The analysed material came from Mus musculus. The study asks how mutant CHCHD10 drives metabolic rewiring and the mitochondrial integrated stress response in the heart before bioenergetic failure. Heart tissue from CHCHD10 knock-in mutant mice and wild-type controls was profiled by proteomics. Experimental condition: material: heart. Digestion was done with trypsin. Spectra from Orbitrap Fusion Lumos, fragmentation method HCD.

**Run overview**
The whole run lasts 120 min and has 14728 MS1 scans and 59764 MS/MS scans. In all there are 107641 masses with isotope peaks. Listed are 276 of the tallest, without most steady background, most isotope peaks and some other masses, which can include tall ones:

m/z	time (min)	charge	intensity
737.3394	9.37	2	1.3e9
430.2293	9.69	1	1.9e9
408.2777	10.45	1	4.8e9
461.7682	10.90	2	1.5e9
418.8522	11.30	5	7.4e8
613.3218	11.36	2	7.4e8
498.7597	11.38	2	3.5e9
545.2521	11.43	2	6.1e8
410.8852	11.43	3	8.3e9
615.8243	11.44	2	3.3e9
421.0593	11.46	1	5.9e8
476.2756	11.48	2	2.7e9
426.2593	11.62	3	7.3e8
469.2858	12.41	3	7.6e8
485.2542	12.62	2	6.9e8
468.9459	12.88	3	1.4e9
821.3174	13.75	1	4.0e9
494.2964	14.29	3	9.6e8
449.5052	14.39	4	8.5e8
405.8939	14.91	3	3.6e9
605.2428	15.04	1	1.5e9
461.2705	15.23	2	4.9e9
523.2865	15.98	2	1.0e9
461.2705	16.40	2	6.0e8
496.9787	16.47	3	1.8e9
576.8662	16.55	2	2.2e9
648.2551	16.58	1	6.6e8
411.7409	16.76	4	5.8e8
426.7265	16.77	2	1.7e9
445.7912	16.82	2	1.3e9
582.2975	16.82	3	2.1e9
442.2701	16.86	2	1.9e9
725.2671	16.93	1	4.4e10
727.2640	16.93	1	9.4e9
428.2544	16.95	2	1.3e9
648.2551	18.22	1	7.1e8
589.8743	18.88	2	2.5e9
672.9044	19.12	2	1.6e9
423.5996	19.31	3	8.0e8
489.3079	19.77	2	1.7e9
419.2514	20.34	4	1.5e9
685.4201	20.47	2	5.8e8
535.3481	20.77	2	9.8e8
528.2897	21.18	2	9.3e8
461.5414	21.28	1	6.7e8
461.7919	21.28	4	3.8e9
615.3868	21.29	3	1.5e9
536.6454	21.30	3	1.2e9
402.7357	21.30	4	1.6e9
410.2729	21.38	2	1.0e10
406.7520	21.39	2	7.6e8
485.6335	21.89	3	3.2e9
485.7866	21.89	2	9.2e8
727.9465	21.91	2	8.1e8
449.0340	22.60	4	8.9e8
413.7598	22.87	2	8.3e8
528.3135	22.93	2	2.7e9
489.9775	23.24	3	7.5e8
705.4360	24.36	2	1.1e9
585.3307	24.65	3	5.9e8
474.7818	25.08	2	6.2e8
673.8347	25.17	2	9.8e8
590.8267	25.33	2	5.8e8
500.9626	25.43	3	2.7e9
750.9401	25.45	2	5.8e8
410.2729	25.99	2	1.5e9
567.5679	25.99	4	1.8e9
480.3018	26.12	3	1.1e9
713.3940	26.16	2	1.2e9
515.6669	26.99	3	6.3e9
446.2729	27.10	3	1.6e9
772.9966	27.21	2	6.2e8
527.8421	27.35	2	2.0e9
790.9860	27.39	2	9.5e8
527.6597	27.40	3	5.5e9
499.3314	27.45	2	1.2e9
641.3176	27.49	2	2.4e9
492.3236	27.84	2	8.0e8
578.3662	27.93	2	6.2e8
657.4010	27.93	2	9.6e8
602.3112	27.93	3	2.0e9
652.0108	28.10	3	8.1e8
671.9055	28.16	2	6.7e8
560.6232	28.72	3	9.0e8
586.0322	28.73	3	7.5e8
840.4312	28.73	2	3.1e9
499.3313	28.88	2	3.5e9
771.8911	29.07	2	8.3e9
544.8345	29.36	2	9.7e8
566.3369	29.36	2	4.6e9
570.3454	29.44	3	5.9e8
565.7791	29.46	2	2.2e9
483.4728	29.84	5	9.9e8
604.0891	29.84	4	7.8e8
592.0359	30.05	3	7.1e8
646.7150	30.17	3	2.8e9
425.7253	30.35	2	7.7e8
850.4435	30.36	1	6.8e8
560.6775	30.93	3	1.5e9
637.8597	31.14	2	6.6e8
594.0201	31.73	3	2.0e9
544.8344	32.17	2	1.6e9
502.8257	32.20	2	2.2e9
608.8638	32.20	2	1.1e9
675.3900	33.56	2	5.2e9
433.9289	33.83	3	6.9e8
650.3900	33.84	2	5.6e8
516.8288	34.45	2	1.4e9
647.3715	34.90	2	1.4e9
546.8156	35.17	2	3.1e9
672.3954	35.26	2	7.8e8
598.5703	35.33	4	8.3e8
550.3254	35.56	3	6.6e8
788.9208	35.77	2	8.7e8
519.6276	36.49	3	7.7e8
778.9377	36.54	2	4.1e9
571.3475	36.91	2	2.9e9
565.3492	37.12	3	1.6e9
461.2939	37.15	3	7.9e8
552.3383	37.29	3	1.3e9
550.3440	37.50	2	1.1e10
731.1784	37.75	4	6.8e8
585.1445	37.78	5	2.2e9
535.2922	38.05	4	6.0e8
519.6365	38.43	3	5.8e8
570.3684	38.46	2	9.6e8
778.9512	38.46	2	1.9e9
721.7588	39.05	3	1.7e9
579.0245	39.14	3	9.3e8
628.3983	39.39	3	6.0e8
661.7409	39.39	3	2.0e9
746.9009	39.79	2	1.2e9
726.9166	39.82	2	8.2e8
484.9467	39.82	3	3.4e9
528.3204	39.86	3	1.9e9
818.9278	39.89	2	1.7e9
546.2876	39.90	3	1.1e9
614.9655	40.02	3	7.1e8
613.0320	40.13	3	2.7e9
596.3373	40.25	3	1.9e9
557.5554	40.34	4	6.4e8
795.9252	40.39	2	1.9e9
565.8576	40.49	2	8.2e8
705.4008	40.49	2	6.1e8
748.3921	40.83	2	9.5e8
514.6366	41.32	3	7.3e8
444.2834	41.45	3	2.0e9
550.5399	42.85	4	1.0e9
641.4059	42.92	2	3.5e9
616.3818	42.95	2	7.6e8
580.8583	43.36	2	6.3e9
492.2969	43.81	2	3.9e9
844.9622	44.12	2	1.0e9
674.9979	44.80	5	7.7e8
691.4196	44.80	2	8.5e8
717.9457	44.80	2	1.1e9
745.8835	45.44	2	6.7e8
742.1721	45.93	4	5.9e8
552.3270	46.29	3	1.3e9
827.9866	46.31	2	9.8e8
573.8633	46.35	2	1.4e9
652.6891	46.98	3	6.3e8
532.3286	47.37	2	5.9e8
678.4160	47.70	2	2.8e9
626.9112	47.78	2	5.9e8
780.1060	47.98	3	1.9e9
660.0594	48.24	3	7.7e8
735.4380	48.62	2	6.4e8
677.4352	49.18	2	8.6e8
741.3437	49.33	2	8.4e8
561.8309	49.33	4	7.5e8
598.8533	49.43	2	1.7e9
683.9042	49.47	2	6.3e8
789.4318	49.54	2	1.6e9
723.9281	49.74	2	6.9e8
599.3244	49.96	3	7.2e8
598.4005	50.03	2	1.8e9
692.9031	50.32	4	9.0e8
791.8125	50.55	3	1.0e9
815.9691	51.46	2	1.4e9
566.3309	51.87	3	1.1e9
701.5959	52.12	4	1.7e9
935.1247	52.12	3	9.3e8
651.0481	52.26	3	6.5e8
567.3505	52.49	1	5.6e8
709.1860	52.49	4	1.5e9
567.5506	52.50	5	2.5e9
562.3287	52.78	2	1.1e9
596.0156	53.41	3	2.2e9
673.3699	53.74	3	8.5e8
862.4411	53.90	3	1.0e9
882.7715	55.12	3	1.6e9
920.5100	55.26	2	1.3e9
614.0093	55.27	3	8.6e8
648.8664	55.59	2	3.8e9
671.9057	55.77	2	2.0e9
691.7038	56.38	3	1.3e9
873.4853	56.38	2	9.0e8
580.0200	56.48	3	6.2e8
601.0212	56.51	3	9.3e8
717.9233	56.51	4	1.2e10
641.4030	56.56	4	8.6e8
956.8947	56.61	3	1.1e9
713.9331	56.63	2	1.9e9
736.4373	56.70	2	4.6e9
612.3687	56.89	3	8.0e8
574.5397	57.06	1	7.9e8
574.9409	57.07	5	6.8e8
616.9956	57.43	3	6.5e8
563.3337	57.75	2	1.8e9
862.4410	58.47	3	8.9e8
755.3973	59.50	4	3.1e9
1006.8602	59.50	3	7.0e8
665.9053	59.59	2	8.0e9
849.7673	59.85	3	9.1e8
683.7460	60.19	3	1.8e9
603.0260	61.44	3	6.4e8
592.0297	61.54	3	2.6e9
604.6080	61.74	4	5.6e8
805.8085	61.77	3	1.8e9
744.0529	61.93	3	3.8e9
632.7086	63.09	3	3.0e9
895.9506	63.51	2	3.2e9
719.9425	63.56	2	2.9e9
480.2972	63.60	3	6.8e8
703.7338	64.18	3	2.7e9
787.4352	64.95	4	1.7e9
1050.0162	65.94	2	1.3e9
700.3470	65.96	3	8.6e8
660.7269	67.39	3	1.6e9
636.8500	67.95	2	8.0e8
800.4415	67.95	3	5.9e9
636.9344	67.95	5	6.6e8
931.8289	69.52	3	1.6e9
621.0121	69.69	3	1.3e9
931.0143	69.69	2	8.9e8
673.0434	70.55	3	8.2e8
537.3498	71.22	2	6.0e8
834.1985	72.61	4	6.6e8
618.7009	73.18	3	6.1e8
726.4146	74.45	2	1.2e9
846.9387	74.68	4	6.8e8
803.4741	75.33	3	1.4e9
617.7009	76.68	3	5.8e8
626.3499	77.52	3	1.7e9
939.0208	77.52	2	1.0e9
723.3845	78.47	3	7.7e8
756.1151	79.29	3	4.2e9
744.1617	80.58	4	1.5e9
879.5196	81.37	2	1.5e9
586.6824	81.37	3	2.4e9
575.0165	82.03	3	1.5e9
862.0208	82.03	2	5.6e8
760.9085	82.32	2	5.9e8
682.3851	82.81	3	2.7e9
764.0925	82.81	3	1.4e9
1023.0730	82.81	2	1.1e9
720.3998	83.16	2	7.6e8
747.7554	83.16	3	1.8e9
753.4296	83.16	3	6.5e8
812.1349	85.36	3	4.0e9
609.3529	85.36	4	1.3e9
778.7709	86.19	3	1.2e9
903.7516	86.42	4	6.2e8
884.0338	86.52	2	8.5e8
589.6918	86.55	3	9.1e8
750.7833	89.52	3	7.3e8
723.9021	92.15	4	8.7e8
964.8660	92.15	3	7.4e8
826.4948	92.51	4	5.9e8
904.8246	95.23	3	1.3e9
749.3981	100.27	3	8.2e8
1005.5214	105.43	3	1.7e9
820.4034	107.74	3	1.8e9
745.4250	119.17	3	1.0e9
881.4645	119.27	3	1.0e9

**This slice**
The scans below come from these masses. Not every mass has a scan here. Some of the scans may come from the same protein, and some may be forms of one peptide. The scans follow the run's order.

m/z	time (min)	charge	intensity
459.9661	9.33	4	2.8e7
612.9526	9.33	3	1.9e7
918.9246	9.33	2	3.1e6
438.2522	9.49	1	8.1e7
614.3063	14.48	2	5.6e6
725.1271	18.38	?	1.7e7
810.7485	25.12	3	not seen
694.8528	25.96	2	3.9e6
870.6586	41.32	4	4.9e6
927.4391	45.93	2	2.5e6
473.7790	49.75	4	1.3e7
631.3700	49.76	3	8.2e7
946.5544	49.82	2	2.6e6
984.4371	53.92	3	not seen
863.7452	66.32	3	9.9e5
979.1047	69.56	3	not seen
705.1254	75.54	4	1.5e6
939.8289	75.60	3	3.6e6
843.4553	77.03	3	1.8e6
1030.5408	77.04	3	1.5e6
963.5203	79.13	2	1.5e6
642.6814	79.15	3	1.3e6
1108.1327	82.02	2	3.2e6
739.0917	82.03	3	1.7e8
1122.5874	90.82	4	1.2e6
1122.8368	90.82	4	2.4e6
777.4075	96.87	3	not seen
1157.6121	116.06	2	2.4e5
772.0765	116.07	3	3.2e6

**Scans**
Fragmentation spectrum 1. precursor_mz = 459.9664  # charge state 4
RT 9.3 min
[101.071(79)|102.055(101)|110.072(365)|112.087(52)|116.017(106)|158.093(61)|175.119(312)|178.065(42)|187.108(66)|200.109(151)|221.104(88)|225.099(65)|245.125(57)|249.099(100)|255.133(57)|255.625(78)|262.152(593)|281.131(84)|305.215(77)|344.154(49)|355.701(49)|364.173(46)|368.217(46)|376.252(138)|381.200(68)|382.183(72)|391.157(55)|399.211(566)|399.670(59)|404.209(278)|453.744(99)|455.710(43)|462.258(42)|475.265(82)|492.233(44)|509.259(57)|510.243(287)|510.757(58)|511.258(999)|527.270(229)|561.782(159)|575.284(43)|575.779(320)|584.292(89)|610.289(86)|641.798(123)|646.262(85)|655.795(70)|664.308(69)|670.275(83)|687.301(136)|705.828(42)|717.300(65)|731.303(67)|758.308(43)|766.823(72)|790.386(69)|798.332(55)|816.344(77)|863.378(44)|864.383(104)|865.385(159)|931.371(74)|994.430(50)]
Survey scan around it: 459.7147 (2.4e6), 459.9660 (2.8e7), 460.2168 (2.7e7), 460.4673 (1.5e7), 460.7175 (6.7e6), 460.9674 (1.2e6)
Possible peptides:
1) [TMTpro]-AC[Carbamidomethyl]RDVDEC[Carbamidomethyl]QHSR (confidence 99%)
From: Nidogen-1 (Nid1, P10493)
Fragment ions: imm Q at 101.071; imm E at 102.055; imm H at 110.072; imm R-17 at 112.087; y1-17 at 158.093; y1 at 175.119; y3^2+ at 200.109; int HS at 225.099; y2-17 at 245.125; y4-18^2+ at 255.133; y4-17^2+ at 255.625; y2 at 262.152; whole tag at 305.215; y5^2+ at 344.154; b1 at 376.252; y3-18 at 381.200; y3-17 at 382.183; y3 at 399.211; y6-18^2+ at 399.670; b4^2+ at 404.209; b5^2+ at 453.744; p-17^4+ at 455.710; y4-18 at 509.259; y4-17 at 510.243; b6^2+ at 511.258; y4 at 527.270; b7^2+ at 575.779; b8^2+ at 655.795; y5-17 at 670.275; y5 at 687.301; y11^2+ at 731.303; b4-17 at 790.386; y6-18 at 798.332; y6 at 816.344; y7 at 931.371

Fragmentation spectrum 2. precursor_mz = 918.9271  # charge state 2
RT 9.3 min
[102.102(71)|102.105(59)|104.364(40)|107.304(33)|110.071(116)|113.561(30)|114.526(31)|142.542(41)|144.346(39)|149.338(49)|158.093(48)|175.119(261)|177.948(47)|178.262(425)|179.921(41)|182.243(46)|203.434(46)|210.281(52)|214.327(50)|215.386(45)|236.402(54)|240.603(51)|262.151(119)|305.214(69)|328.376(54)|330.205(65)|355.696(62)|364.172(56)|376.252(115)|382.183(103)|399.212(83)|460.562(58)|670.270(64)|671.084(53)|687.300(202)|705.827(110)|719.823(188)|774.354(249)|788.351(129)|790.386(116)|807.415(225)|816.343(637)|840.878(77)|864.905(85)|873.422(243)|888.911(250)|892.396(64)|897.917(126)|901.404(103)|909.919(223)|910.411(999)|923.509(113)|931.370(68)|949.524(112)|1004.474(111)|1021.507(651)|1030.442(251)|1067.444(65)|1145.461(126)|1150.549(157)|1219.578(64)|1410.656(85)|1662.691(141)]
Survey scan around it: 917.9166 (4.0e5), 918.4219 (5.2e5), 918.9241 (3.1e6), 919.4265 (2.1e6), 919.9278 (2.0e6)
Same neutral mass as scan 1, at another charge and at about the same time. Shared peaks include that scan's b1, y1, y2, y3, y5, y6 and y7.
Possible peptides:
1) [TMTpro]-AC[Carbamidomethyl]RDVDEC[Carbamidomethyl]QHSR (confidence 99%)
From: Nidogen-1 (Nid1, P10493)
Fragment ions: imm H at 110.071; y1-17 at 158.093; y1 at 175.119; y2 at 262.151; whole tag at 305.214; b1 at 376.252; y3-17 at 382.183; y3 at 399.212; y5-17 at 670.270; y5 at 687.300; b9^2+ at 719.823; b10^2+ at 788.351; b4-17 at 790.386; b4 at 807.415; y6 at 816.343; p-18^2+ at 909.919; p-17^2+ at 910.411; y7 at 931.370; b6-17 at 1004.474; b6 at 1021.507; y8 at 1030.442; y9 at 1145.461; b7 at 1150.549

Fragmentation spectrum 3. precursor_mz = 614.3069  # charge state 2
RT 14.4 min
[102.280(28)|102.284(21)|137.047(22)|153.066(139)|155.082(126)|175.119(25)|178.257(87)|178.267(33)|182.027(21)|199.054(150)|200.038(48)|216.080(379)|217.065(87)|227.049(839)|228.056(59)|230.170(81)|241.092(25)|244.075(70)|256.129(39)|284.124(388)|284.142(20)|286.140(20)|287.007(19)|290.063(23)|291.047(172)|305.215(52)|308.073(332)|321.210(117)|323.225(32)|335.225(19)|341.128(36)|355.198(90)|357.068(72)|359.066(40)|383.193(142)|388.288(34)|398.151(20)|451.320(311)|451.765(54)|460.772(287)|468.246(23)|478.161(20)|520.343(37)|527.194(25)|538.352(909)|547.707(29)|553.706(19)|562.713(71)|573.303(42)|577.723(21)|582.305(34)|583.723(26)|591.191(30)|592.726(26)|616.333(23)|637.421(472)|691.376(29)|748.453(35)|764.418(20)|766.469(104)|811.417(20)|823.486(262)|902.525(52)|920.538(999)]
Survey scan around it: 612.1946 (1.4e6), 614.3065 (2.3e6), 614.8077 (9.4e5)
Possible peptides:
1) C[Carbamidomethyl]M[Oxidation]PGEVSK[TMTpro] (confidence 99%)
From: Nidogen-1 (Nid1, P10493)
Fragment ions: int PG at 155.082; b2-64 at 244.075; int PGE at 284.124; int GEV at 286.140; b2-18 at 290.063; whole tag at 305.215; b2 at 308.073; b3-64 at 341.128; int PGEV at 383.193; b4-64 at 398.151; y1 at 451.320; y6-18^2+ at 451.765; y6^2+ at 460.772; y2-18 at 520.343; b5-64 at 527.194; y2 at 538.352; p-64^2+ at 582.305; b5 at 591.191; y3 at 637.421; y4-18 at 748.453; y4 at 766.469; y5 at 823.486; y6-18 at 902.525; y6 at 920.538

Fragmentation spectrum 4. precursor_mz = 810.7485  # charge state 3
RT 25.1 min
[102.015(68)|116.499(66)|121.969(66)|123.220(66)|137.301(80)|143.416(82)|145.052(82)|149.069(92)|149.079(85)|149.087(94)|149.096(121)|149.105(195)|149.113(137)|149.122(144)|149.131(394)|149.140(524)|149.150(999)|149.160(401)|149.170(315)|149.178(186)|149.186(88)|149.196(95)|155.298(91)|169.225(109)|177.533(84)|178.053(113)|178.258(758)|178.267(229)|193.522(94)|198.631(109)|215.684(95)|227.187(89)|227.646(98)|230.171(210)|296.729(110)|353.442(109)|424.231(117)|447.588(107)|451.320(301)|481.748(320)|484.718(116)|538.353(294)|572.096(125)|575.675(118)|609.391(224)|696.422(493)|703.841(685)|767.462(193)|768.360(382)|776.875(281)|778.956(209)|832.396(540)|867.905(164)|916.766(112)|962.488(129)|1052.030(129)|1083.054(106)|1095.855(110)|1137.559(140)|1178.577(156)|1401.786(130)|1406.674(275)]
Possible peptides:
1) [TMTpro]-AREADDESLDEQASASK[TMTpro] (confidence 99%)
From: Cdc42 effector protein 4 (Cdc42ep4, Q9JM96)
Fragment ions: b5^2+ at 424.231; y1 at 451.320; b6^2+ at 481.748; y2 at 538.353; y3 at 609.391; y4 at 696.422; b10^2+ at 703.841; y5 at 767.462; b11^2+ at 768.360; b12^2+ at 832.396; b13^2+ at 867.905; b6 at 962.488; b8 at 1178.577; b10 at 1406.674

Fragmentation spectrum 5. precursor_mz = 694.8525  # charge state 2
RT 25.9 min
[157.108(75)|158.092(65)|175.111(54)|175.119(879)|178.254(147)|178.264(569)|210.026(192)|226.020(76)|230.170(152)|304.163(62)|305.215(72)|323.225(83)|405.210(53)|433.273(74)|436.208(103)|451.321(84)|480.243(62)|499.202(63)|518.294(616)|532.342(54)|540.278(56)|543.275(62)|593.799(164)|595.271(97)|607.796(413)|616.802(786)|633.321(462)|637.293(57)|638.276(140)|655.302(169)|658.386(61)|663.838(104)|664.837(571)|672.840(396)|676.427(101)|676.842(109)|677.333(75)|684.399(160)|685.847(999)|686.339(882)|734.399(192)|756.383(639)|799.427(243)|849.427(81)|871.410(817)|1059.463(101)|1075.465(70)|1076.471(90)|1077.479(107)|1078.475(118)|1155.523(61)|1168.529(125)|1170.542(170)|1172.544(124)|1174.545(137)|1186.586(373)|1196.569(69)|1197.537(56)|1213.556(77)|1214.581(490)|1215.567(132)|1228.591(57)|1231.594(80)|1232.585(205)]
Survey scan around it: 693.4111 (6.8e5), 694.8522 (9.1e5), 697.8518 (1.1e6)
Possible peptides:
1) [TMTpro]-QVSDDLTER + a sodium ion in place of a proton (+21.982 Da) (site open) (confidence 90%)
From: Prohibitin 1 (Phb1, P67778)
Fragment ions: y1-18 at 157.108; y1-17 at 158.092; y1 at 175.119; y2 at 304.163; whole tag at 305.215; y3 at 405.210; b1 at 433.273; y4 at 518.294; b2 at 532.342; y5 at 633.321; p-18^2+ at 685.847; p-17^2+ at 686.339; b4 at 756.383; b5 at 871.410; a8 at 1186.586; b8-18 at 1196.569; b8 at 1214.581

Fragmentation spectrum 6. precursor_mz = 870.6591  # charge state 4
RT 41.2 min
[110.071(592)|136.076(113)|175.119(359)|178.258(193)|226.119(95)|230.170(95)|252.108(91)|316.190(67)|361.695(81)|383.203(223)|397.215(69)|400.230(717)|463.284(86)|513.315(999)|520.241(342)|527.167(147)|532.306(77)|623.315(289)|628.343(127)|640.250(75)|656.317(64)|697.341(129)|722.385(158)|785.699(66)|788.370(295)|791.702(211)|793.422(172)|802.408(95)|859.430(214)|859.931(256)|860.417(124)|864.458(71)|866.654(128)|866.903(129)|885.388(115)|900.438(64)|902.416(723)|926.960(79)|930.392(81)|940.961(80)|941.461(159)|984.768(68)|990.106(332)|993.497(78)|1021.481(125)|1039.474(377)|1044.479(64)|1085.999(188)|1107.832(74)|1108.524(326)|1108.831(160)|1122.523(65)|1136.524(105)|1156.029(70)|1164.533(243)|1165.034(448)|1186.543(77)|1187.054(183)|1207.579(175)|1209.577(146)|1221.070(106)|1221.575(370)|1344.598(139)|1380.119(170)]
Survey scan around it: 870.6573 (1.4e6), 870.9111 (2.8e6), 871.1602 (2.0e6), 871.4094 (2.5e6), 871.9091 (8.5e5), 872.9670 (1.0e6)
Possible peptides:
1) [TMTpro]-GTC[Carbamidomethyl]VAAEDQ[Deamidated]RPINYC[Carbamidomethyl]ETGLHNC[Carbamidomethyl]DIPQR (confidence 75%)
2) [TMTpro]-GTC[Carbamidomethyl]VAAEDQRPIN[Deamidated]YC[Carbamidomethyl]ETGLHNC[Carbamidomethyl]DIPQR (confidence 10%)
The doubt is over which residue is modified.
From: Nidogen-1 (Nid1, P10493)
Fragment ions (top candidate): imm H at 110.071; imm Y at 136.076; y1 at 175.119; int PQ at 226.119; int HN at 252.108; y3-17 at 383.203; y3 at 400.230; b2 at 463.284; y4 at 513.315; y8^2+ at 520.241; int HNC[Carbamidomethyl]D at 527.167; b3 at 623.315; y5 at 628.343; b10^2+ at 697.341; b4 at 722.385; y6 at 788.370; b5 at 793.422; b12^2+ at 802.408; b13^2+ at 859.430; b13^2+ iso1 at 859.931; b6 at 864.458; y7-17 at 885.388; y7 at 902.416; y15-17^2+ at 930.392; b14^2+ at 940.961; b14^2+ iso1 at 941.461; b7 at 993.497; y8 at 1039.474; b8 at 1108.524; b18-17^2+ at 1156.029; b18^2+ at 1164.533; b18^2+ iso1 at 1165.034; y19^2+ at 1186.543; y19^2+ iso1 at 1187.054; y10 at 1209.577; b19^2+ at 1221.070

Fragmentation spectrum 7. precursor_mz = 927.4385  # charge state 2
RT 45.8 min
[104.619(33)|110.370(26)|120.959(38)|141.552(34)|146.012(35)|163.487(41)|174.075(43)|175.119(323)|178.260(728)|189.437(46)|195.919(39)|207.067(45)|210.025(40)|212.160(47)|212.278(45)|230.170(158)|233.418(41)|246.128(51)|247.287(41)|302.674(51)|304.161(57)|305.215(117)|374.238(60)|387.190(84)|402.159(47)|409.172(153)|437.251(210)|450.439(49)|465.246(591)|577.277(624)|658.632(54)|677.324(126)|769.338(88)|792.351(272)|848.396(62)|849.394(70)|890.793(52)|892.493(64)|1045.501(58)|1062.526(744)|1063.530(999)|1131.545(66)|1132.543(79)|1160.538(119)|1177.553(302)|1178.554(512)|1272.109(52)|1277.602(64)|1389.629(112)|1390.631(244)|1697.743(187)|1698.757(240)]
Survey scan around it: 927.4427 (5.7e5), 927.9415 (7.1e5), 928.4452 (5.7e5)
Possible peptides:
1) [TMTpro]-C[Carbamidomethyl]PDN[Deamidated]TLGVDC[Carbamidomethyl]IER (confidence 99%)
From: Nidogen-1 (Nid1, P10493)
Fragment ions: y1 at 175.119; y2 at 304.161; whole tag at 305.215; int N[Deamidated]TLG at 387.190; a1 at 437.251; b1 at 465.246; y4 at 577.277; b3 at 677.324; b4 at 792.351; y7 at 848.396; b7-18 at 1045.501; y9 at 1062.526; y10 at 1177.553; b9 at 1277.602; y12 at 1389.629

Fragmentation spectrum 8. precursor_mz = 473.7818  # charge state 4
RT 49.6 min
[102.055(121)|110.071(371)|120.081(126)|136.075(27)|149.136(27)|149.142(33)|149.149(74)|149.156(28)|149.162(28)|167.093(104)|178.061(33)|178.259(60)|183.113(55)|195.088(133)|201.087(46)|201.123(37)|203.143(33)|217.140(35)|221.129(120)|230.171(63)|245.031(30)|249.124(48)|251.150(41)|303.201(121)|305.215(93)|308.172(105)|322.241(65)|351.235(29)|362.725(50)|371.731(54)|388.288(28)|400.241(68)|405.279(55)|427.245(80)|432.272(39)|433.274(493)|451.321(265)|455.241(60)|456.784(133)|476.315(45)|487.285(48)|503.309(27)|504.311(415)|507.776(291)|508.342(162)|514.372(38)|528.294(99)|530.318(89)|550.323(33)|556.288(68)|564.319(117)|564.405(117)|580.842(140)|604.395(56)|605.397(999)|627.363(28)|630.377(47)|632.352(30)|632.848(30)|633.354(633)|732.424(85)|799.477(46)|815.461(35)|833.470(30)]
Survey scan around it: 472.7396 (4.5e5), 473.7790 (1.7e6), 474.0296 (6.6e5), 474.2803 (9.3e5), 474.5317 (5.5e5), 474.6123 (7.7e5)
Possible peptides:
1) [TMTpro]-QAEVTFLGHPGK[TMTpro] (confidence 90%)
From: Nidogen-1 (Nid1, P10493)
Fragment ions: imm E at 102.055; imm H at 110.071; imm F at 120.081; int GH-28 at 167.093; int VT-18 at 183.113; int GH at 195.088; int AE at 201.087; int VT at 201.123; int TF-28 at 221.129; int TF at 249.124; y3^2+ at 303.201; whole tag at 305.215; int LGH at 308.172; y4^2+ at 371.731; y5^2+ at 400.241; a1 at 405.279; b1 at 433.274; y1 at 451.321; int FLGH at 455.241; y6^2+ at 456.784; a2 at 476.315; y11^3+ at 487.285; b2 at 504.311; y2 at 508.342; y7^2+ at 530.318; y8^2+ at 580.842; y3 at 605.397; y9^2+ at 630.377; b3 at 633.354; b4 at 732.424; y5 at 799.477; b5-18 at 815.461; b5 at 833.470

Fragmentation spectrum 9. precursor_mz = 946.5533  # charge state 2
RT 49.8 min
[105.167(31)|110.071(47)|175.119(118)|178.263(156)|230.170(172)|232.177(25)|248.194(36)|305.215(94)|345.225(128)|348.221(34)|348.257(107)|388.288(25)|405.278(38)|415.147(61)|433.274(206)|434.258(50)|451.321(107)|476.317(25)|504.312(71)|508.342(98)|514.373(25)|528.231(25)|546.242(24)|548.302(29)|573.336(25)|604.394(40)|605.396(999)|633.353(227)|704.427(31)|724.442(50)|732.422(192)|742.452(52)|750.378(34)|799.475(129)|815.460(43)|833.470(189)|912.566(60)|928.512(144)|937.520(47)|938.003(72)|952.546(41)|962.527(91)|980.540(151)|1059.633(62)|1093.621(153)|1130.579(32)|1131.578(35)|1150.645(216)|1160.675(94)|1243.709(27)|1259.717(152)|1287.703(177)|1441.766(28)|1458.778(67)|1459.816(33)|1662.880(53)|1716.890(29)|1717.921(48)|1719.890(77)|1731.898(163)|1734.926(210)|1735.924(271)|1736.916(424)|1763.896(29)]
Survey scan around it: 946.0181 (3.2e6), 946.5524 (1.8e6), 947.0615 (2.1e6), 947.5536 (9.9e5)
Same neutral mass as scan 8, at another charge and at about the same time. The peaks in common include that scan's b2, b3, b4, b5, y1, y2, y3 and y5.
Possible peptides:
1) [TMTpro]-QAEVTFLGHPGK[TMTpro] (confidence 99%)
From: Nidogen-1 (Nid1, P10493)
Fragment ions: imm H at 110.071; whole tag at 305.215; a1 at 405.278; b1 at 433.274; y1 at 451.321; a2 at 476.317; b2 at 504.312; y2 at 508.342; y3 at 605.396; b3 at 633.353; a4 at 704.427; y4-18 at 724.442; b4 at 732.422; y4 at 742.452; y5 at 799.475; b5-18 at 815.460; b5 at 833.470; y6 at 912.566; a6 at 952.546; b6-18 at 962.527; b6 at 980.540; y7 at 1059.633; b7 at 1093.621; b8 at 1150.645; y8 at 1160.675; b9 at 1287.703; b11 at 1441.766; y11 at 1459.816

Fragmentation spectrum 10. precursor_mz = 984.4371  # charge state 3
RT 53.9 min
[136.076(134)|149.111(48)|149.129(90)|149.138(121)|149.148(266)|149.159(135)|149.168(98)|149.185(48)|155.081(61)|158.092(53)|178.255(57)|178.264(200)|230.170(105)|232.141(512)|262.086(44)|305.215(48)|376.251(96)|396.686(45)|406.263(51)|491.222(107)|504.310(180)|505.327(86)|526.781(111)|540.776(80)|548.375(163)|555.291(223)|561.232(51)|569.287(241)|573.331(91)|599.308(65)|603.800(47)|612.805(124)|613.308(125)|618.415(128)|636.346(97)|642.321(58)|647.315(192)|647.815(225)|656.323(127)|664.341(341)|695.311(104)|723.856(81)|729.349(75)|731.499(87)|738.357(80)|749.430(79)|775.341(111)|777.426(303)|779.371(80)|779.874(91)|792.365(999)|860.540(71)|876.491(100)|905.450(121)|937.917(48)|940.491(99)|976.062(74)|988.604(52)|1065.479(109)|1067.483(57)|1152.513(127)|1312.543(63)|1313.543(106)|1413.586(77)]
Possible peptides:
1) [TMTpro]-AQC[Carbamidomethyl]IYM[Oxidation]GGSSYTC[Carbamidomethyl]SC[Carbamidomethyl]LPGFSGDGR (confidence 90%)
From: Nidogen-1 (Nid1, P10493)
Fragment ions: imm Y at 136.076; int PG at 155.081; y1-17 at 158.092; y2 at 232.141; int TC[Carbamidomethyl] at 262.086; whole tag at 305.215; b1 at 376.251; y8^2+ at 396.686; y5 at 491.222; b2 at 504.310; int PGFSGD at 561.232; a3 at 636.346; b3-17 at 647.315; b3 at 664.341; y7 at 695.311; a4 at 749.430; y8-17 at 775.341; b4 at 777.426; y8 at 792.365; y9 at 905.450; b5 at 940.491; y10 at 1065.479; y11 at 1152.513; y12 at 1312.543; y13 at 1413.586

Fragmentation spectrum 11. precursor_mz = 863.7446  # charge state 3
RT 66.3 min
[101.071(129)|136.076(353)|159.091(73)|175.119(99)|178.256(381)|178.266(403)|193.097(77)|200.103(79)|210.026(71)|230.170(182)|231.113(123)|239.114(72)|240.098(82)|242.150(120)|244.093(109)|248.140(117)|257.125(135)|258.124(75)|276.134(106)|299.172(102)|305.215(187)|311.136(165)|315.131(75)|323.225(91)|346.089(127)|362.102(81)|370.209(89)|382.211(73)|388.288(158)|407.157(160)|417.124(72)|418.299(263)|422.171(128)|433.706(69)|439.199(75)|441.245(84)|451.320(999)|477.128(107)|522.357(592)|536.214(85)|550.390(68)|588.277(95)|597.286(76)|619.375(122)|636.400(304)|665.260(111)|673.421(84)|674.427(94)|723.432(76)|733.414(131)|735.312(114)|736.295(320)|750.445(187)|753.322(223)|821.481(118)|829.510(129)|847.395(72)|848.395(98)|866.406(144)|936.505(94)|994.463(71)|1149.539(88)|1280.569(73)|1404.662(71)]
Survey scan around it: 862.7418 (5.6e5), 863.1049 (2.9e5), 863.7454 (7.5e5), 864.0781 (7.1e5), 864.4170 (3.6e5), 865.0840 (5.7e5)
Possible peptides:
1) QFYDQALQQAVMDDDANNAK[TMTpro] (confidence 99%)
From: CD81 antigen (Cd81, P35762)
Fragment ions: a1 at 101.071; imm Y at 136.076; int QA at 200.103; int LQ at 242.150; int DQ at 244.093; a2 at 248.140; int QQ at 257.125; b2-18 at 258.124; b2 at 276.134; int QAV at 299.172; whole tag at 305.215; int DQA at 315.131; int DDD at 346.089; int MDD at 362.102; int LQQ at 370.209; int YDQ at 407.157; int DDDA at 417.124; b3-17 at 422.171; b3 at 439.199; int QALQ at 441.245; y1 at 451.320; int MDDD at 477.128; y2 at 522.357; b4-18 at 536.214; y3-17 at 619.375; y3 at 636.400; b5-17 at 665.260; y4-17 at 733.414; b6-18 at 735.312; b6-17 at 736.295; y4 at 750.445; b6 at 753.322; y5 at 821.481; b7-18 at 848.395; b7 at 866.406; y6 at 936.505; b8 at 994.463; y8-17 at 1149.539; y9-17 at 1280.569

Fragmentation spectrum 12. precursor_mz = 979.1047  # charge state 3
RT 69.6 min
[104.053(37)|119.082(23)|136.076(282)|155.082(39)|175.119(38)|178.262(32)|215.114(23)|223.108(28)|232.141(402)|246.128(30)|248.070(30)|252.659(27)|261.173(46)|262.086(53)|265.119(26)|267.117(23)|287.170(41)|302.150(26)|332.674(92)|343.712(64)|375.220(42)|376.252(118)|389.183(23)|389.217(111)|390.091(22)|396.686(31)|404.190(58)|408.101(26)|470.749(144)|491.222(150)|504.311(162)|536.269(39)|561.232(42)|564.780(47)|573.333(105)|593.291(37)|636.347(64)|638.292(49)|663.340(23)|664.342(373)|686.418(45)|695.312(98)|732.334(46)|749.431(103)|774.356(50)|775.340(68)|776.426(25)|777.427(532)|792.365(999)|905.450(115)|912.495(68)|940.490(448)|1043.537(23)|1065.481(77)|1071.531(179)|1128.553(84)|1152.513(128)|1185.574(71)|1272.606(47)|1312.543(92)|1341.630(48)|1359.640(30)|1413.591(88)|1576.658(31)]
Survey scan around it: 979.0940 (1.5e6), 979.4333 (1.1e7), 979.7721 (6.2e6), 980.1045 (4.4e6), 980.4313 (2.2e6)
Relative to scan 10, this peptide measures about 16.00 Da lighter. The peaks in common include scan 10's y7, y8, y8^2+, y9, y10, y11, y12 and y13.
Possible peptides:
1) [TMTpro]-AQC[Carbamidomethyl]IYMGGSSYTC[Carbamidomethyl]SC[Carbamidomethyl]LPGFSGDGR (confidence 99%)
From: Nidogen-1 (Nid1, P10493)
Fragment ions: imm M at 104.053; imm Y at 136.076; int PG at 155.082; y1 at 175.119; y2-17 at 215.114; y2 at 232.141; int C[Carbamidomethyl]S at 248.070; int TC[Carbamidomethyl] at 262.086; int YT at 265.119; int PGF at 302.150; b1 at 376.252; int PGFS at 389.183; int C[Carbamidomethyl]SC[Carbamidomethyl]-18 at 390.091; y8^2+ at 396.686; y4 at 404.190; int C[Carbamidomethyl]SC[Carbamidomethyl] at 408.101; y5 at 491.222; b2 at 504.311; int PGFSGD at 561.232; a3 at 636.347; y6 at 638.292; b3 at 664.342; y7 at 695.312; a4 at 749.431; y8-18 at 774.356; y8-17 at 775.340; b4 at 777.427; y8 at 792.365; y9 at 905.450; a5 at 912.495; b5 at 940.490; a6 at 1043.537; y10 at 1065.481; b6 at 1071.531; b7 at 1128.553; y11 at 1152.513; b8 at 1185.574; b9 at 1272.606; y12 at 1312.543; b10-18 at 1341.630; b10 at 1359.640; y13 at 1413.591; y14 at 1576.658

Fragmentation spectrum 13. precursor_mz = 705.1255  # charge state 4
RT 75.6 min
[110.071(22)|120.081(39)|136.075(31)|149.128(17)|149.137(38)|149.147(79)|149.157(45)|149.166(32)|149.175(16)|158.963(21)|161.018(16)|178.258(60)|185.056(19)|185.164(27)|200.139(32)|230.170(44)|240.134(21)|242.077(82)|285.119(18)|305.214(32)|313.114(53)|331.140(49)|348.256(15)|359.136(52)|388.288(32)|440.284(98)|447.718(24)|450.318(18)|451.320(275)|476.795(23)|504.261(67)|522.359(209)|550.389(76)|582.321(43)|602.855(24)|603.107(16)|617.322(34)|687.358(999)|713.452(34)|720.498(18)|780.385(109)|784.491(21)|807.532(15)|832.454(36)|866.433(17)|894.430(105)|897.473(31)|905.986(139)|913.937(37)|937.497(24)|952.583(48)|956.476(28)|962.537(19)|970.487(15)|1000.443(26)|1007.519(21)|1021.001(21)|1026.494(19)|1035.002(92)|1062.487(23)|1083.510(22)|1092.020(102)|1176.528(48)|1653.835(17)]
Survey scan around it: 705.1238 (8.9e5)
Possible peptides:
1) [TMTpro]-SN[Ammonia-loss]GAYNIFANDRESIENLAK[TMTpro] (confidence 70%)
From: Nidogen-1 (Nid1, P10493), if the peptide is right
Fragment ions: imm F at 120.081; imm Y at 136.075; whole tag at 305.214; y1 at 451.320; y2 at 522.359; b4 at 617.322; b5 at 780.385; y12^2+ at 832.454; a6 at 866.433; b6 at 894.430; y13-17^2+ at 897.473; y13^2+ at 905.986; b14^2+ at 913.937; y14^2+ at 962.537; b15^2+ at 970.487; b7 at 1007.519; b16-17^2+ at 1026.494; b16^2+ at 1035.002; b17-17^2+ at 1083.510; b17^2+ at 1092.020

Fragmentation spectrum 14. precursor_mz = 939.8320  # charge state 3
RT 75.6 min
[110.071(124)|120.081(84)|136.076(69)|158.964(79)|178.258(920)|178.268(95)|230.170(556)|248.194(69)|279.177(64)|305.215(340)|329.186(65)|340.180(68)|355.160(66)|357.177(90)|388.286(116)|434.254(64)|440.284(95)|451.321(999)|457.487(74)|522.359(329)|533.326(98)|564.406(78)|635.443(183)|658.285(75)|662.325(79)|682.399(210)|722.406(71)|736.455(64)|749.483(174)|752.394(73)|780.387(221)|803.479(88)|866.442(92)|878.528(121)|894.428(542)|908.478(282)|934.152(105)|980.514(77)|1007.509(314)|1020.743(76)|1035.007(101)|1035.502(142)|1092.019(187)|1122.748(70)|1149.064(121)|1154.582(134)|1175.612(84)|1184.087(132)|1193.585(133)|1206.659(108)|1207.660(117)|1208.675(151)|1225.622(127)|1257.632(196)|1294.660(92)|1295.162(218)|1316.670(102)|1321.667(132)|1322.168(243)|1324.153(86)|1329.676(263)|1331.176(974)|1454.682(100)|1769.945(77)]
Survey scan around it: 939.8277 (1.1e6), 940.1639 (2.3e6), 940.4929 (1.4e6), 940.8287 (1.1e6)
Possible peptides:
1) [TMTpro]-SN[Ammonia-loss]GAYNIFANDRESIENLAK[TMTpro] (confidence 65%)
From: Nidogen-1 (Nid1, P10493), if the peptide is right
Fragment ions: imm F at 120.081; imm Y at 136.076; whole tag at 305.215; int IEN at 357.177; y1 at 451.321; y2 at 522.359; y3 at 635.443; y9^2+ at 682.399; y4 at 749.483; a5 at 752.394; b5 at 780.387; y5 at 878.528; b6 at 894.428; p-17^3+ at 934.152; b7 at 1007.509; b16^2+ at 1035.007; b16^2+ iso1 at 1035.502; b17^2+ at 1092.019; b8 at 1154.582; b19^2+ at 1184.087; b9 at 1225.622; b10-18 at 1321.667; b11 at 1454.682

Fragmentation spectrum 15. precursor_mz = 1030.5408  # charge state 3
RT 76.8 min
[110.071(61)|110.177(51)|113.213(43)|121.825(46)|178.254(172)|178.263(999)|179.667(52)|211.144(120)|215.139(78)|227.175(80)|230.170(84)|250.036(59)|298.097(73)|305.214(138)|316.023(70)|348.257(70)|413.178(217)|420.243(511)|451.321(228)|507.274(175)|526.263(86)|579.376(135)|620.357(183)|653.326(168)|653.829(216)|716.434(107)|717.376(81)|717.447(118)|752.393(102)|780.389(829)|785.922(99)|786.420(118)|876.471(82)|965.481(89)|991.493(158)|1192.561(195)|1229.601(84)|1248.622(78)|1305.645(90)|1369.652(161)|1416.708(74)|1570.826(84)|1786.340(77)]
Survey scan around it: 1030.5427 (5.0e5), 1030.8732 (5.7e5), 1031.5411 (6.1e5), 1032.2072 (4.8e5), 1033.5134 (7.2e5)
Possible peptides:
1) [TMTpro]-N[Deamidated]SLC[Carbamidomethyl]PSGGNILTPLLQQDC[Carbamidomethyl]HQK[TMTpro] (confidence 99%)
From: CD81 antigen (Cd81, P35762)
Fragment ions: imm H at 110.071; int PL at 211.144; int LT at 215.139; int IL at 227.175; int C[Carbamidomethyl]H at 298.097; whole tag at 305.214; int PSGGN at 413.178; b1 at 420.243; y1 at 451.321; b2 at 507.274; int PSGGNI at 526.263; y2 at 579.376; b3 at 620.357; y3 at 716.434; a4 at 752.393; b4 at 780.389; y10^2+ at 785.922; y10^2+ iso1 at 786.420; y4 at 876.471; y5 at 991.493; b9 at 1192.561; y7-18 at 1229.601; b10 at 1305.645; y10 at 1570.826

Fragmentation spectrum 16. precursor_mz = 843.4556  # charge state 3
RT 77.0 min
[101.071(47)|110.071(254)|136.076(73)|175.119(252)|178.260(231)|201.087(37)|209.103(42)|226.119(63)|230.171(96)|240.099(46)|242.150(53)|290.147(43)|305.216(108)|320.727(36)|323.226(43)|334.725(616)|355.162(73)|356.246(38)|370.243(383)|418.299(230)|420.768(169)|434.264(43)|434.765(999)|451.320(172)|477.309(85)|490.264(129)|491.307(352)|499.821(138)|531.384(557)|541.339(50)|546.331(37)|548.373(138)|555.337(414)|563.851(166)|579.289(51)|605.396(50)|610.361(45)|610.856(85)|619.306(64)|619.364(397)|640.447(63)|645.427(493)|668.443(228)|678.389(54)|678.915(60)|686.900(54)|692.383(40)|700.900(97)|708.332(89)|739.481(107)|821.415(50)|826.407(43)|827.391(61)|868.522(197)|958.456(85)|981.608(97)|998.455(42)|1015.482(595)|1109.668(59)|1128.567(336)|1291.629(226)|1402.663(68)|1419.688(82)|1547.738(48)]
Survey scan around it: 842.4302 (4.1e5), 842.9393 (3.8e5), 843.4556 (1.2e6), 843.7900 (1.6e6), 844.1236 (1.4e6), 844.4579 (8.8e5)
Possible peptides:
1) [TMTpro]-ILHAELQQYLGNPQESLDR (confidence 99%)
From: Trafficking protein particle complex subunit 12 (Trappc12, Q8K2L8)
Fragment ions: imm Q at 101.071; imm H at 110.071; imm Y at 136.076; y1 at 175.119; int AE at 201.087; int HA at 209.103; int PQ at 226.119; int LQ at 242.150; y2 at 290.147; whole tag at 305.216; b3^2+ at 334.725; int PQE at 355.162; b4^2+ at 370.243; b1 at 418.299; b5^2+ at 434.765; y4 at 490.264; b6^2+ at 491.307; b2 at 531.384; b7-18^2+ at 546.331; b7^2+ at 555.337; b8-18^2+ at 610.361; b8-17^2+ at 610.856; y5 at 619.306; b8^2+ at 619.364; a3 at 640.447; b3 at 668.443; b9-17^2+ at 692.383; b9^2+ at 700.900; b4 at 739.481; y7-18 at 826.407; y7-17 at 827.391; b5 at 868.522; y8 at 958.456; b6 at 981.608; y9-17 at 998.455; y9 at 1015.482; b7 at 1109.668; y10 at 1128.567; y11 at 1291.629; y12-17 at 1402.663; y12 at 1419.688; y13 at 1547.738

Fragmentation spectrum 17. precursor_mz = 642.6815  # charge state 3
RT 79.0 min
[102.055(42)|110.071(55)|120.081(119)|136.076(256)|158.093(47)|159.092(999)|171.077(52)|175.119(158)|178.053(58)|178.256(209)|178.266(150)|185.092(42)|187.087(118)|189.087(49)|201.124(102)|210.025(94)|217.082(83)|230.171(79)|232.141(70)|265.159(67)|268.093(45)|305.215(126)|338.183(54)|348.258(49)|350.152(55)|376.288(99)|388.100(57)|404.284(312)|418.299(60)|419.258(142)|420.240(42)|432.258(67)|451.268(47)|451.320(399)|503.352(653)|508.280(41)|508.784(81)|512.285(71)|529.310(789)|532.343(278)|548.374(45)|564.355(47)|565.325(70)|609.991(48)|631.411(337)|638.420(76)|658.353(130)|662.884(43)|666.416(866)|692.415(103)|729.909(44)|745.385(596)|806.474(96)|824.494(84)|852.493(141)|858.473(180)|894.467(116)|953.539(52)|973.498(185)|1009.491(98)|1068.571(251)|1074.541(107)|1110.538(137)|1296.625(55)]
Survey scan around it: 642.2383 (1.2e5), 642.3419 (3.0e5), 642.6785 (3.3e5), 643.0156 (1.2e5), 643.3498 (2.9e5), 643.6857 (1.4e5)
Possible peptides:
1) [TMTpro]-VVYWTDISEPSIGR (confidence 99%)
From: Nidogen-1 (Nid1, P10493)
Fragment ions: imm E at 102.055; imm Y at 136.076; y1-17 at 158.093; imm W at 159.092; y1 at 175.119; int PS at 185.092; int TD-28 at 189.087; int IS at 201.124; int TD at 217.082; y2 at 232.141; y5^2+ at 265.159; whole tag at 305.215; int YW at 350.152; a1 at 376.288; b1 at 404.284; y4 at 432.258; b2 at 503.352; y5-17 at 512.285; y5 at 529.310; a3 at 638.420; y6 at 658.353; b3 at 666.416; y7 at 745.385; b4 at 852.493; y8 at 858.473; b5 at 953.539; y9 at 973.498; b6 at 1068.571; y10 at 1074.541
Probably co-isolated: [TMTpro]-NLVWTDSDQLLYR [z=3] - y2 at 338.183; y3 at 451.268; b2 at 532.343; y4 at 564.355; b3 at 631.411; y5 at 692.415; y7 at 894.467; y8 at 1009.491; y9 at 1110.538; y10 at 1296.625

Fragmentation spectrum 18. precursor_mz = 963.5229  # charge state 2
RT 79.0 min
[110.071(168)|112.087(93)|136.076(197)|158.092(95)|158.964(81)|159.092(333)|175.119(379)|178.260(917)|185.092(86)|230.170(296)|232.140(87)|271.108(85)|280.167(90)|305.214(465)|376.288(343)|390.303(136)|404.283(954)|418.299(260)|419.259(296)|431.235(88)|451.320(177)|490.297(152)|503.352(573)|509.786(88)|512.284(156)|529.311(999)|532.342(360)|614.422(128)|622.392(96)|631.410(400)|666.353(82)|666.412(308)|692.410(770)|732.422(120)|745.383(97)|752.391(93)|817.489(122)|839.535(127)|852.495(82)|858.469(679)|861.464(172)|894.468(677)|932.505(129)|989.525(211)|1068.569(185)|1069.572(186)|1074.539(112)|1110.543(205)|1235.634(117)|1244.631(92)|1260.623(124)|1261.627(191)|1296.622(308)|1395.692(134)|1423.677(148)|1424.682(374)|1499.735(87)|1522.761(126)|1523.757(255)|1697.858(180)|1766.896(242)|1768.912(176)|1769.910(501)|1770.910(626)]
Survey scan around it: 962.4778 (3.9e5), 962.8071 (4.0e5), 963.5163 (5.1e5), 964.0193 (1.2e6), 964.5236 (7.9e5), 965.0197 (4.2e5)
The same neutral mass as scan 17, at another charge and at about the same time. Shared peaks include scan 17's b4, b6, y1, y2, y5, y7, y8 and y10.
Possible peptides:
1) [TMTpro]-VVYWTDISEPSIGR (confidence 99%)
From: Nidogen-1 (Nid1, P10493)
Fragment ions: imm R-17 at 112.087; imm Y at 136.076; y1-17 at 158.092; imm W at 159.092; y1 at 175.119; y2 at 232.140; whole tag at 305.214; a1 at 376.288; b1 at 404.283; b2 at 503.352; y5-17 at 512.284; y5 at 529.311; b3 at 666.412; y7 at 745.383; b4 at 852.495; y8 at 858.469; b6 at 1068.569; b6 iso1 at 1069.572; y10 at 1074.539; y11 at 1260.623; y11 iso1 at 1261.627; y12 at 1423.677; y13 at 1522.761
Probably co-isolated: [TMTpro]-NLVWTDSDQLLYR [z=2] - b2 at 532.342; b3 at 631.410; y5 at 692.410; b4 at 817.489; y7 at 894.468; y9 at 1110.543; y10 at 1296.622; y11 at 1395.692

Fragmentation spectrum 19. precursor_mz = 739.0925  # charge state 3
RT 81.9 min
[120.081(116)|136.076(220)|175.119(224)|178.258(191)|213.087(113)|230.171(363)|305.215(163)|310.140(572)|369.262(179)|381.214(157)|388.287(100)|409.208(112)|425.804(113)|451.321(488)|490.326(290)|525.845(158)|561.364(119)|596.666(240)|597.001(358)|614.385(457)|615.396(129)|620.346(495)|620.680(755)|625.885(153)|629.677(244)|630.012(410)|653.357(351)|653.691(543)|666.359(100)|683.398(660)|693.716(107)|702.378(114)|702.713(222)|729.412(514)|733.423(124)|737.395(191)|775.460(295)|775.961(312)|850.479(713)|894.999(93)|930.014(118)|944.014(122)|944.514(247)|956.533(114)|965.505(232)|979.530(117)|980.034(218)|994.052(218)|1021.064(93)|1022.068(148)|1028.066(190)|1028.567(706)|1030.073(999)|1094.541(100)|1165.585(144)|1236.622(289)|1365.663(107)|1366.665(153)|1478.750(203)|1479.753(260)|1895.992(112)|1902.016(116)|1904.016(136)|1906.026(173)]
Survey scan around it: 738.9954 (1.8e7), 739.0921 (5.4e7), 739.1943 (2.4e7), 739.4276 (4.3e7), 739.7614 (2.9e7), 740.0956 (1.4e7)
Possible peptides:
1) [TMTpro]-K[TMTpro]LEAAEDIAYQLSR (confidence 99%)
From: Prohibitin 1 (Phb1, P67778)
Fragment ions: imm Y at 136.076; y1 at 175.119; whole tag at 305.215; b1^2+ at 369.262; b2^2+ at 425.804; b3^2+ at 490.326; b4^2+ at 525.845; b5^2+ at 561.364; b6^2+ at 625.885; y5 at 666.359; b7^2+ at 683.398; p-17^3+ at 733.423; y6 at 737.395; b9^2+ at 775.460; b9^2+ iso1 at 775.961; y7 at 850.479; y8 at 965.505; y9 at 1094.541; y10 at 1165.585; y11 at 1236.622; y12 at 1365.663; y12 iso1 at 1366.665; y13 at 1478.750; y13 iso1 at 1479.753

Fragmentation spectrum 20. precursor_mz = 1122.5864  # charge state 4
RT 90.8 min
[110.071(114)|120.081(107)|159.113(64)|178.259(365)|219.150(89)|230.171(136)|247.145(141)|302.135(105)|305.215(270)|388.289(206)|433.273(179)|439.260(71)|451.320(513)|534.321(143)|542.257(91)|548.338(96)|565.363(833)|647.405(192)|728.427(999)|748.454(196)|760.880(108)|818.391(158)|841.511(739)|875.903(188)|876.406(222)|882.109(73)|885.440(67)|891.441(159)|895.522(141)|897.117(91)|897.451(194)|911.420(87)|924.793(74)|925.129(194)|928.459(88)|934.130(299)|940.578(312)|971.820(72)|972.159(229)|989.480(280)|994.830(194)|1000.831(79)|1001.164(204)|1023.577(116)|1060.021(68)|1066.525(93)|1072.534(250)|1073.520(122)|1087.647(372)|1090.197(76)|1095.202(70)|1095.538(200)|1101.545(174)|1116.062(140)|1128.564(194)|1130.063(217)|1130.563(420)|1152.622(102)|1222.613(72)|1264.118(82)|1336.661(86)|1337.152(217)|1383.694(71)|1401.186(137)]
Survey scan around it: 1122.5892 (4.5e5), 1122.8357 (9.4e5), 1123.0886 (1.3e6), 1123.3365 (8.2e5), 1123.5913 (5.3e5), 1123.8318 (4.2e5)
Possible peptides:
1) [TMTpro]-QTITFQEC[Carbamidomethyl]AHDDARPALPSTQQLSVDSVFVLYNK[TMTpro] (confidence 99%)
From: Nidogen-1 (Nid1, P10493)
Fragment ions: imm H at 110.071; imm F at 120.081; int VF-28 at 219.150; int VF at 247.145; int SVD at 302.135; whole tag at 305.215; b1 at 433.273; y1 at 451.320; b2 at 534.321; int PSTQQ at 542.257; y2-17 at 548.338; y2 at 565.363; b3 at 647.405; y3 at 728.427; b4 at 748.454; b10^2+ at 760.880; b11^2+ at 818.391; y4 at 841.511; b12^2+ at 875.903; b12^2+ iso1 at 876.406; b21^3+ at 891.441; b5 at 895.522; b13^2+ at 911.420; b22^3+ at 934.130; y5 at 940.578; b23^3+ at 971.820; b23^3+ iso1 at 972.159; b14^2+ at 989.480; b24^3+ at 1000.831; b24^3+ iso1 at 1001.164; b6 at 1023.577; b16^2+ at 1073.520; y6 at 1087.647; b17^2+ at 1130.063; b17^2+ iso1 at 1130.563; b7 at 1152.622; b20-17^2+ at 1264.118; b21^2+ at 1336.661; b21^2+ iso1 at 1337.152; b9 at 1383.694

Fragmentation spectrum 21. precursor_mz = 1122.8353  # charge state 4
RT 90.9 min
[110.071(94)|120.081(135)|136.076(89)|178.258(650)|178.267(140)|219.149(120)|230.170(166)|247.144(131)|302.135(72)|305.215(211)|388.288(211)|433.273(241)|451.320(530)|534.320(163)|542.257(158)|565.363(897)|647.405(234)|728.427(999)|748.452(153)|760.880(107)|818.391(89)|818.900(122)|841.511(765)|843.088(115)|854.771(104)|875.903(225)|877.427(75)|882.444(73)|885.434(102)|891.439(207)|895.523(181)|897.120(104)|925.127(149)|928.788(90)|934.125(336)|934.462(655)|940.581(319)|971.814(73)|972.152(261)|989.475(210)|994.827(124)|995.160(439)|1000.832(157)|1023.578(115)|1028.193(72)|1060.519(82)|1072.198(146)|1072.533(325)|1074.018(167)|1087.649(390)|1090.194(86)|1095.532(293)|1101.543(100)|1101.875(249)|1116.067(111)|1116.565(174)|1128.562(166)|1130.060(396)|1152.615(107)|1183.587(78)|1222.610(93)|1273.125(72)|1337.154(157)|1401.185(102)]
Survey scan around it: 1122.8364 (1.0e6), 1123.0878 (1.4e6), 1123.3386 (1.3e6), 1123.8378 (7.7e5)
Relative to scan 20, this peptide measures about 1.00 Da heavier. The peaks in common include scan 20's b14^2+, b17^2+, y1, y2, y3, y4, y5 and y6. Moved by the same mass, divided by the ion's charge: that scan's b21^2+ to 1337.154, b22^3+ to 934.462, b23^3+ to 972.152.
Possible peptides:
1) [TMTpro]-QTITFQEC[Carbamidomethyl]AHDDARPALPSTQ[Deamidated]QLSVDSVFVLYNK[TMTpro] (confidence 55%)
2) [TMTpro]-QTITFQEC[Carbamidomethyl]AHDDARPALPSTQQ[Deamidated]LSVDSVFVLYNK[TMTpro] (confidence 10%)
3) [TMTpro]-QTITFQEC[Carbamidomethyl]AHDDARPALPSTQQLSVDSVFVLYNK[TMTpro] at M+1 (confidence 5%)
From: Nidogen-1 (Nid1, P10493), if the peptide is right
Fragment ions (top candidate): imm H at 110.071; imm F at 120.081; imm Y at 136.076; int VF-28 at 219.149; int VF at 247.144; int SVD at 302.135; whole tag at 305.215; b1 at 433.273; y1 at 451.320; b2 at 534.320; y2 at 565.363; b3 at 647.405; y3 at 728.427; b4 at 748.452; b10^2+ at 760.880; b11^2+ at 818.391; b11^2+ iso1 at 818.900; y4 at 841.511; b12^2+ at 875.903; b5 at 895.523; b22^3+ at 934.462; y5 at 940.581; b23^3+ at 972.152; b14^2+ at 989.475; b6 at 1023.578; b26^3+ at 1072.533; y6 at 1087.649; b27^3+ at 1101.543; b27^3+ iso1 at 1101.875; b17^2+ at 1130.060; b7 at 1152.615; b29^3+ at 1183.587; b21^2+ at 1337.154; b22^2+ at 1401.185

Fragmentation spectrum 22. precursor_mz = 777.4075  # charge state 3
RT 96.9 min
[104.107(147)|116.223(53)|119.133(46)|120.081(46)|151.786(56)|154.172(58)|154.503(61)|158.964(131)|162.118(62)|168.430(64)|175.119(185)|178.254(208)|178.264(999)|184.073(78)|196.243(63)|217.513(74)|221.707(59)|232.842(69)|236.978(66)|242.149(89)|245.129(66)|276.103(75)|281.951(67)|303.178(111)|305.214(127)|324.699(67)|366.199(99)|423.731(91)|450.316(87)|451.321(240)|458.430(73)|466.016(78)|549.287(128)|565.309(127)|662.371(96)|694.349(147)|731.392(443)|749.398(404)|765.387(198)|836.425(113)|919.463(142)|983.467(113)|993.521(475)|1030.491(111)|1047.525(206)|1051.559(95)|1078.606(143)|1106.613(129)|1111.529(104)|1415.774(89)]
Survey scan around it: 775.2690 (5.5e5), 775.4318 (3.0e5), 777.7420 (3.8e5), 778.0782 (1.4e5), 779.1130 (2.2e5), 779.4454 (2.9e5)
Possible peptides:
1) [TMTpro]-EDLSPFIIQM[Oxidation]AAEYVQR (confidence 99%)
From: Nidogen-1 (Nid1, P10493)
Fragment ions: imm F at 120.081; y1 at 175.119; y2 at 303.178; whole tag at 305.214; b2 at 549.287; y4 at 565.309; b3 at 662.371; y5 at 694.349; b4-18 at 731.392; b4 at 749.398; y6 at 765.387; y7 at 836.425; y8-64 at 919.463; y8 at 983.467; b6 at 993.521; y9-64 at 1047.525; a7 at 1078.606; b7 at 1106.613; y9 at 1111.529

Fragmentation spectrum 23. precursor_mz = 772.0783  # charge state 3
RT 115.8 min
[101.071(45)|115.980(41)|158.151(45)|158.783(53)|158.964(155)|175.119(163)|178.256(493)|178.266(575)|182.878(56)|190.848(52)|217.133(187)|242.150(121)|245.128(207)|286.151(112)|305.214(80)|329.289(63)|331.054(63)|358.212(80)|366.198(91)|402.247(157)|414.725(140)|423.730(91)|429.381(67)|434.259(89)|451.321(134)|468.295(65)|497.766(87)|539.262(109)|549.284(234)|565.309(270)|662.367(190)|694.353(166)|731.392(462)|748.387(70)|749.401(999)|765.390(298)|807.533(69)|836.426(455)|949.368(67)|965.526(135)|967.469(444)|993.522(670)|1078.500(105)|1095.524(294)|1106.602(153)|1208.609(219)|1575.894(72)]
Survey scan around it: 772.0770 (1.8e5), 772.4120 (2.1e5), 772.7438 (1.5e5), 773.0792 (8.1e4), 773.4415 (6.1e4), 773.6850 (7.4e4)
Compared with scan 22, this peptide measures about 15.99 Da lighter. The peaks in common include scan 22's b4, b6, b7, y1, y4, y5, y6 and y7. Moved by the same mass: scan 22's y8 to 967.469, y9 to 1095.524.
Possible peptides:
1) [TMTpro]-EDLSPFIIQMAAEYVQR (confidence 99%)
From: Nidogen-1 (Nid1, P10493)
Fragment ions: imm Q at 101.071; y1 at 175.119; int PF-28 at 217.133; int IQ at 242.150; int PF at 245.128; y2-17 at 286.151; whole tag at 305.214; int PFI at 358.212; y3 at 402.247; b1 at 434.259; y9-18^2+ at 539.262; b2 at 549.284; y4 at 565.309; b3 at 662.367; y5 at 694.353; b4-18 at 731.392; b4 at 749.401; y6 at 765.390; y7 at 836.426; a6 at 965.526; y8 at 967.469; b6 at 993.522; y9-17 at 1078.500; y9 at 1095.524; b7 at 1106.602; y10 at 1208.609

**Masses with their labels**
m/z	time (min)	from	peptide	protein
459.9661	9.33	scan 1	[TMTpro]-AC[Carbamidomethyl]RDVDEC[Carbamidomethyl]QHSR	Nid1
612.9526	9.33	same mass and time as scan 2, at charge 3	[TMTpro]-AC[Carbamidomethyl]RDVDEC[Carbamidomethyl]QHSR	Nid1
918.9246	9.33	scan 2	[TMTpro]-AC[Carbamidomethyl]RDVDEC[Carbamidomethyl]QHSR	Nid1
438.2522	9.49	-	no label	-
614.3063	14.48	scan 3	C[Carbamidomethyl]M[Oxidation]PGEVSK[TMTpro]	Nid1
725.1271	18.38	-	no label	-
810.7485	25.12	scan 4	[TMTpro]-AREADDESLDEQASASK[TMTpro]	Cdc42ep4
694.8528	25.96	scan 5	[TMTpro]-QVSDDLTER plus a sodium ion in place of a proton (+21.982 Da), site not determined	Phb1
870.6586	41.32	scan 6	[TMTpro]-GTC[Carbamidomethyl]VAAEDQ[Deamidated]RPINYC[Carbamidomethyl]ETGLHNC[Carbamidomethyl]DIPQR (site uncertain)	Nid1
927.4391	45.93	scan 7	[TMTpro]-C[Carbamidomethyl]PDN[Deamidated]TLGVDC[Carbamidomethyl]IER	Nid1
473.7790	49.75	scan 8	[TMTpro]-QAEVTFLGHPGK[TMTpro]	Nid1
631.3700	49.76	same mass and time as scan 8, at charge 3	[TMTpro]-QAEVTFLGHPGK[TMTpro]	Nid1
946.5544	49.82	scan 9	[TMTpro]-QAEVTFLGHPGK[TMTpro]	Nid1
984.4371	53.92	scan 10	[TMTpro]-AQC[Carbamidomethyl]IYM[Oxidation]GGSSYTC[Carbamidomethyl]SC[Carbamidomethyl]LPGFSGDGR	Nid1
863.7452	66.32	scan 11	QFYDQALQQAVMDDDANNAK[TMTpro]	Cd81
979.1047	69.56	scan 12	[TMTpro]-AQC[Carbamidomethyl]IYMGGSSYTC[Carbamidomethyl]SC[Carbamidomethyl]LPGFSGDGR	Nid1
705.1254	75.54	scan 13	[TMTpro]-SN[Ammonia-loss]GAYNIFANDRESIENLAK[TMTpro] (uncertain)	Nid1, if the peptide is right
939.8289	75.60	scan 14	[TMTpro]-SN[Ammonia-loss]GAYNIFANDRESIENLAK[TMTpro] (uncertain)	Nid1, if the peptide is right
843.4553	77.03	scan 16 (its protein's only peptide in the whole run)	[TMTpro]-ILHAELQQYLGNPQESLDR	Trappc12 (rests on one peptide)
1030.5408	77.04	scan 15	[TMTpro]-N[Deamidated]SLC[Carbamidomethyl]PSGGNILTPLLQQDC[Carbamidomethyl]HQK[TMTpro]	Cd81
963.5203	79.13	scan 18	[TMTpro]-VVYWTDISEPSIGR	Nid1
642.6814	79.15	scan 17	[TMTpro]-VVYWTDISEPSIGR	Nid1
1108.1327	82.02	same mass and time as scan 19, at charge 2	[TMTpro]-K[TMTpro]LEAAEDIAYQLSR	Phb1
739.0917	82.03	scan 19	[TMTpro]-K[TMTpro]LEAAEDIAYQLSR	Phb1
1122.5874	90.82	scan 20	[TMTpro]-QTITFQEC[Carbamidomethyl]AHDDARPALPSTQQLSVDSVFVLYNK[TMTpro]	Nid1
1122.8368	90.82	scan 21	[TMTpro]-QTITFQEC[Carbamidomethyl]AHDDARPALPSTQ[Deamidated]QLSVDSVFVLYNK[TMTpro] (uncertain)	Nid1, if the peptide is right
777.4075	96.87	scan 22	[TMTpro]-EDLSPFIIQM[Oxidation]AAEYVQR	Nid1
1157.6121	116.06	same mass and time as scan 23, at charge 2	[TMTpro]-EDLSPFIIQMAAEYVQR	Nid1
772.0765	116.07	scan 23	[TMTpro]-EDLSPFIIQMAAEYVQR	Nid1

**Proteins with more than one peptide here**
- Scans 1, 2, 3, 6, 7, 8, 9, 10, 12, 17, 18, 20, 22 and 23: 9 peptides of Nidogen-1 (Nid1, P10493). These scans cover residues 124-140, 517-528, 609-642, 746-808, 837-844, 989-1002 and 1232-1244 of its 1245 residues. Scans 13, 14 and 21 may belong here too.
- Scans 5 and 19: 2 peptides of Prohibitin 1 (Phb1, P67778). These scans cover residues 149-157 and 240-253 of its 272 residues.
- Scans 11 and 15: 2 peptides of CD81 antigen (Cd81, P35762). These scans cover residues 125-144 and 172-193 of its 236 residues.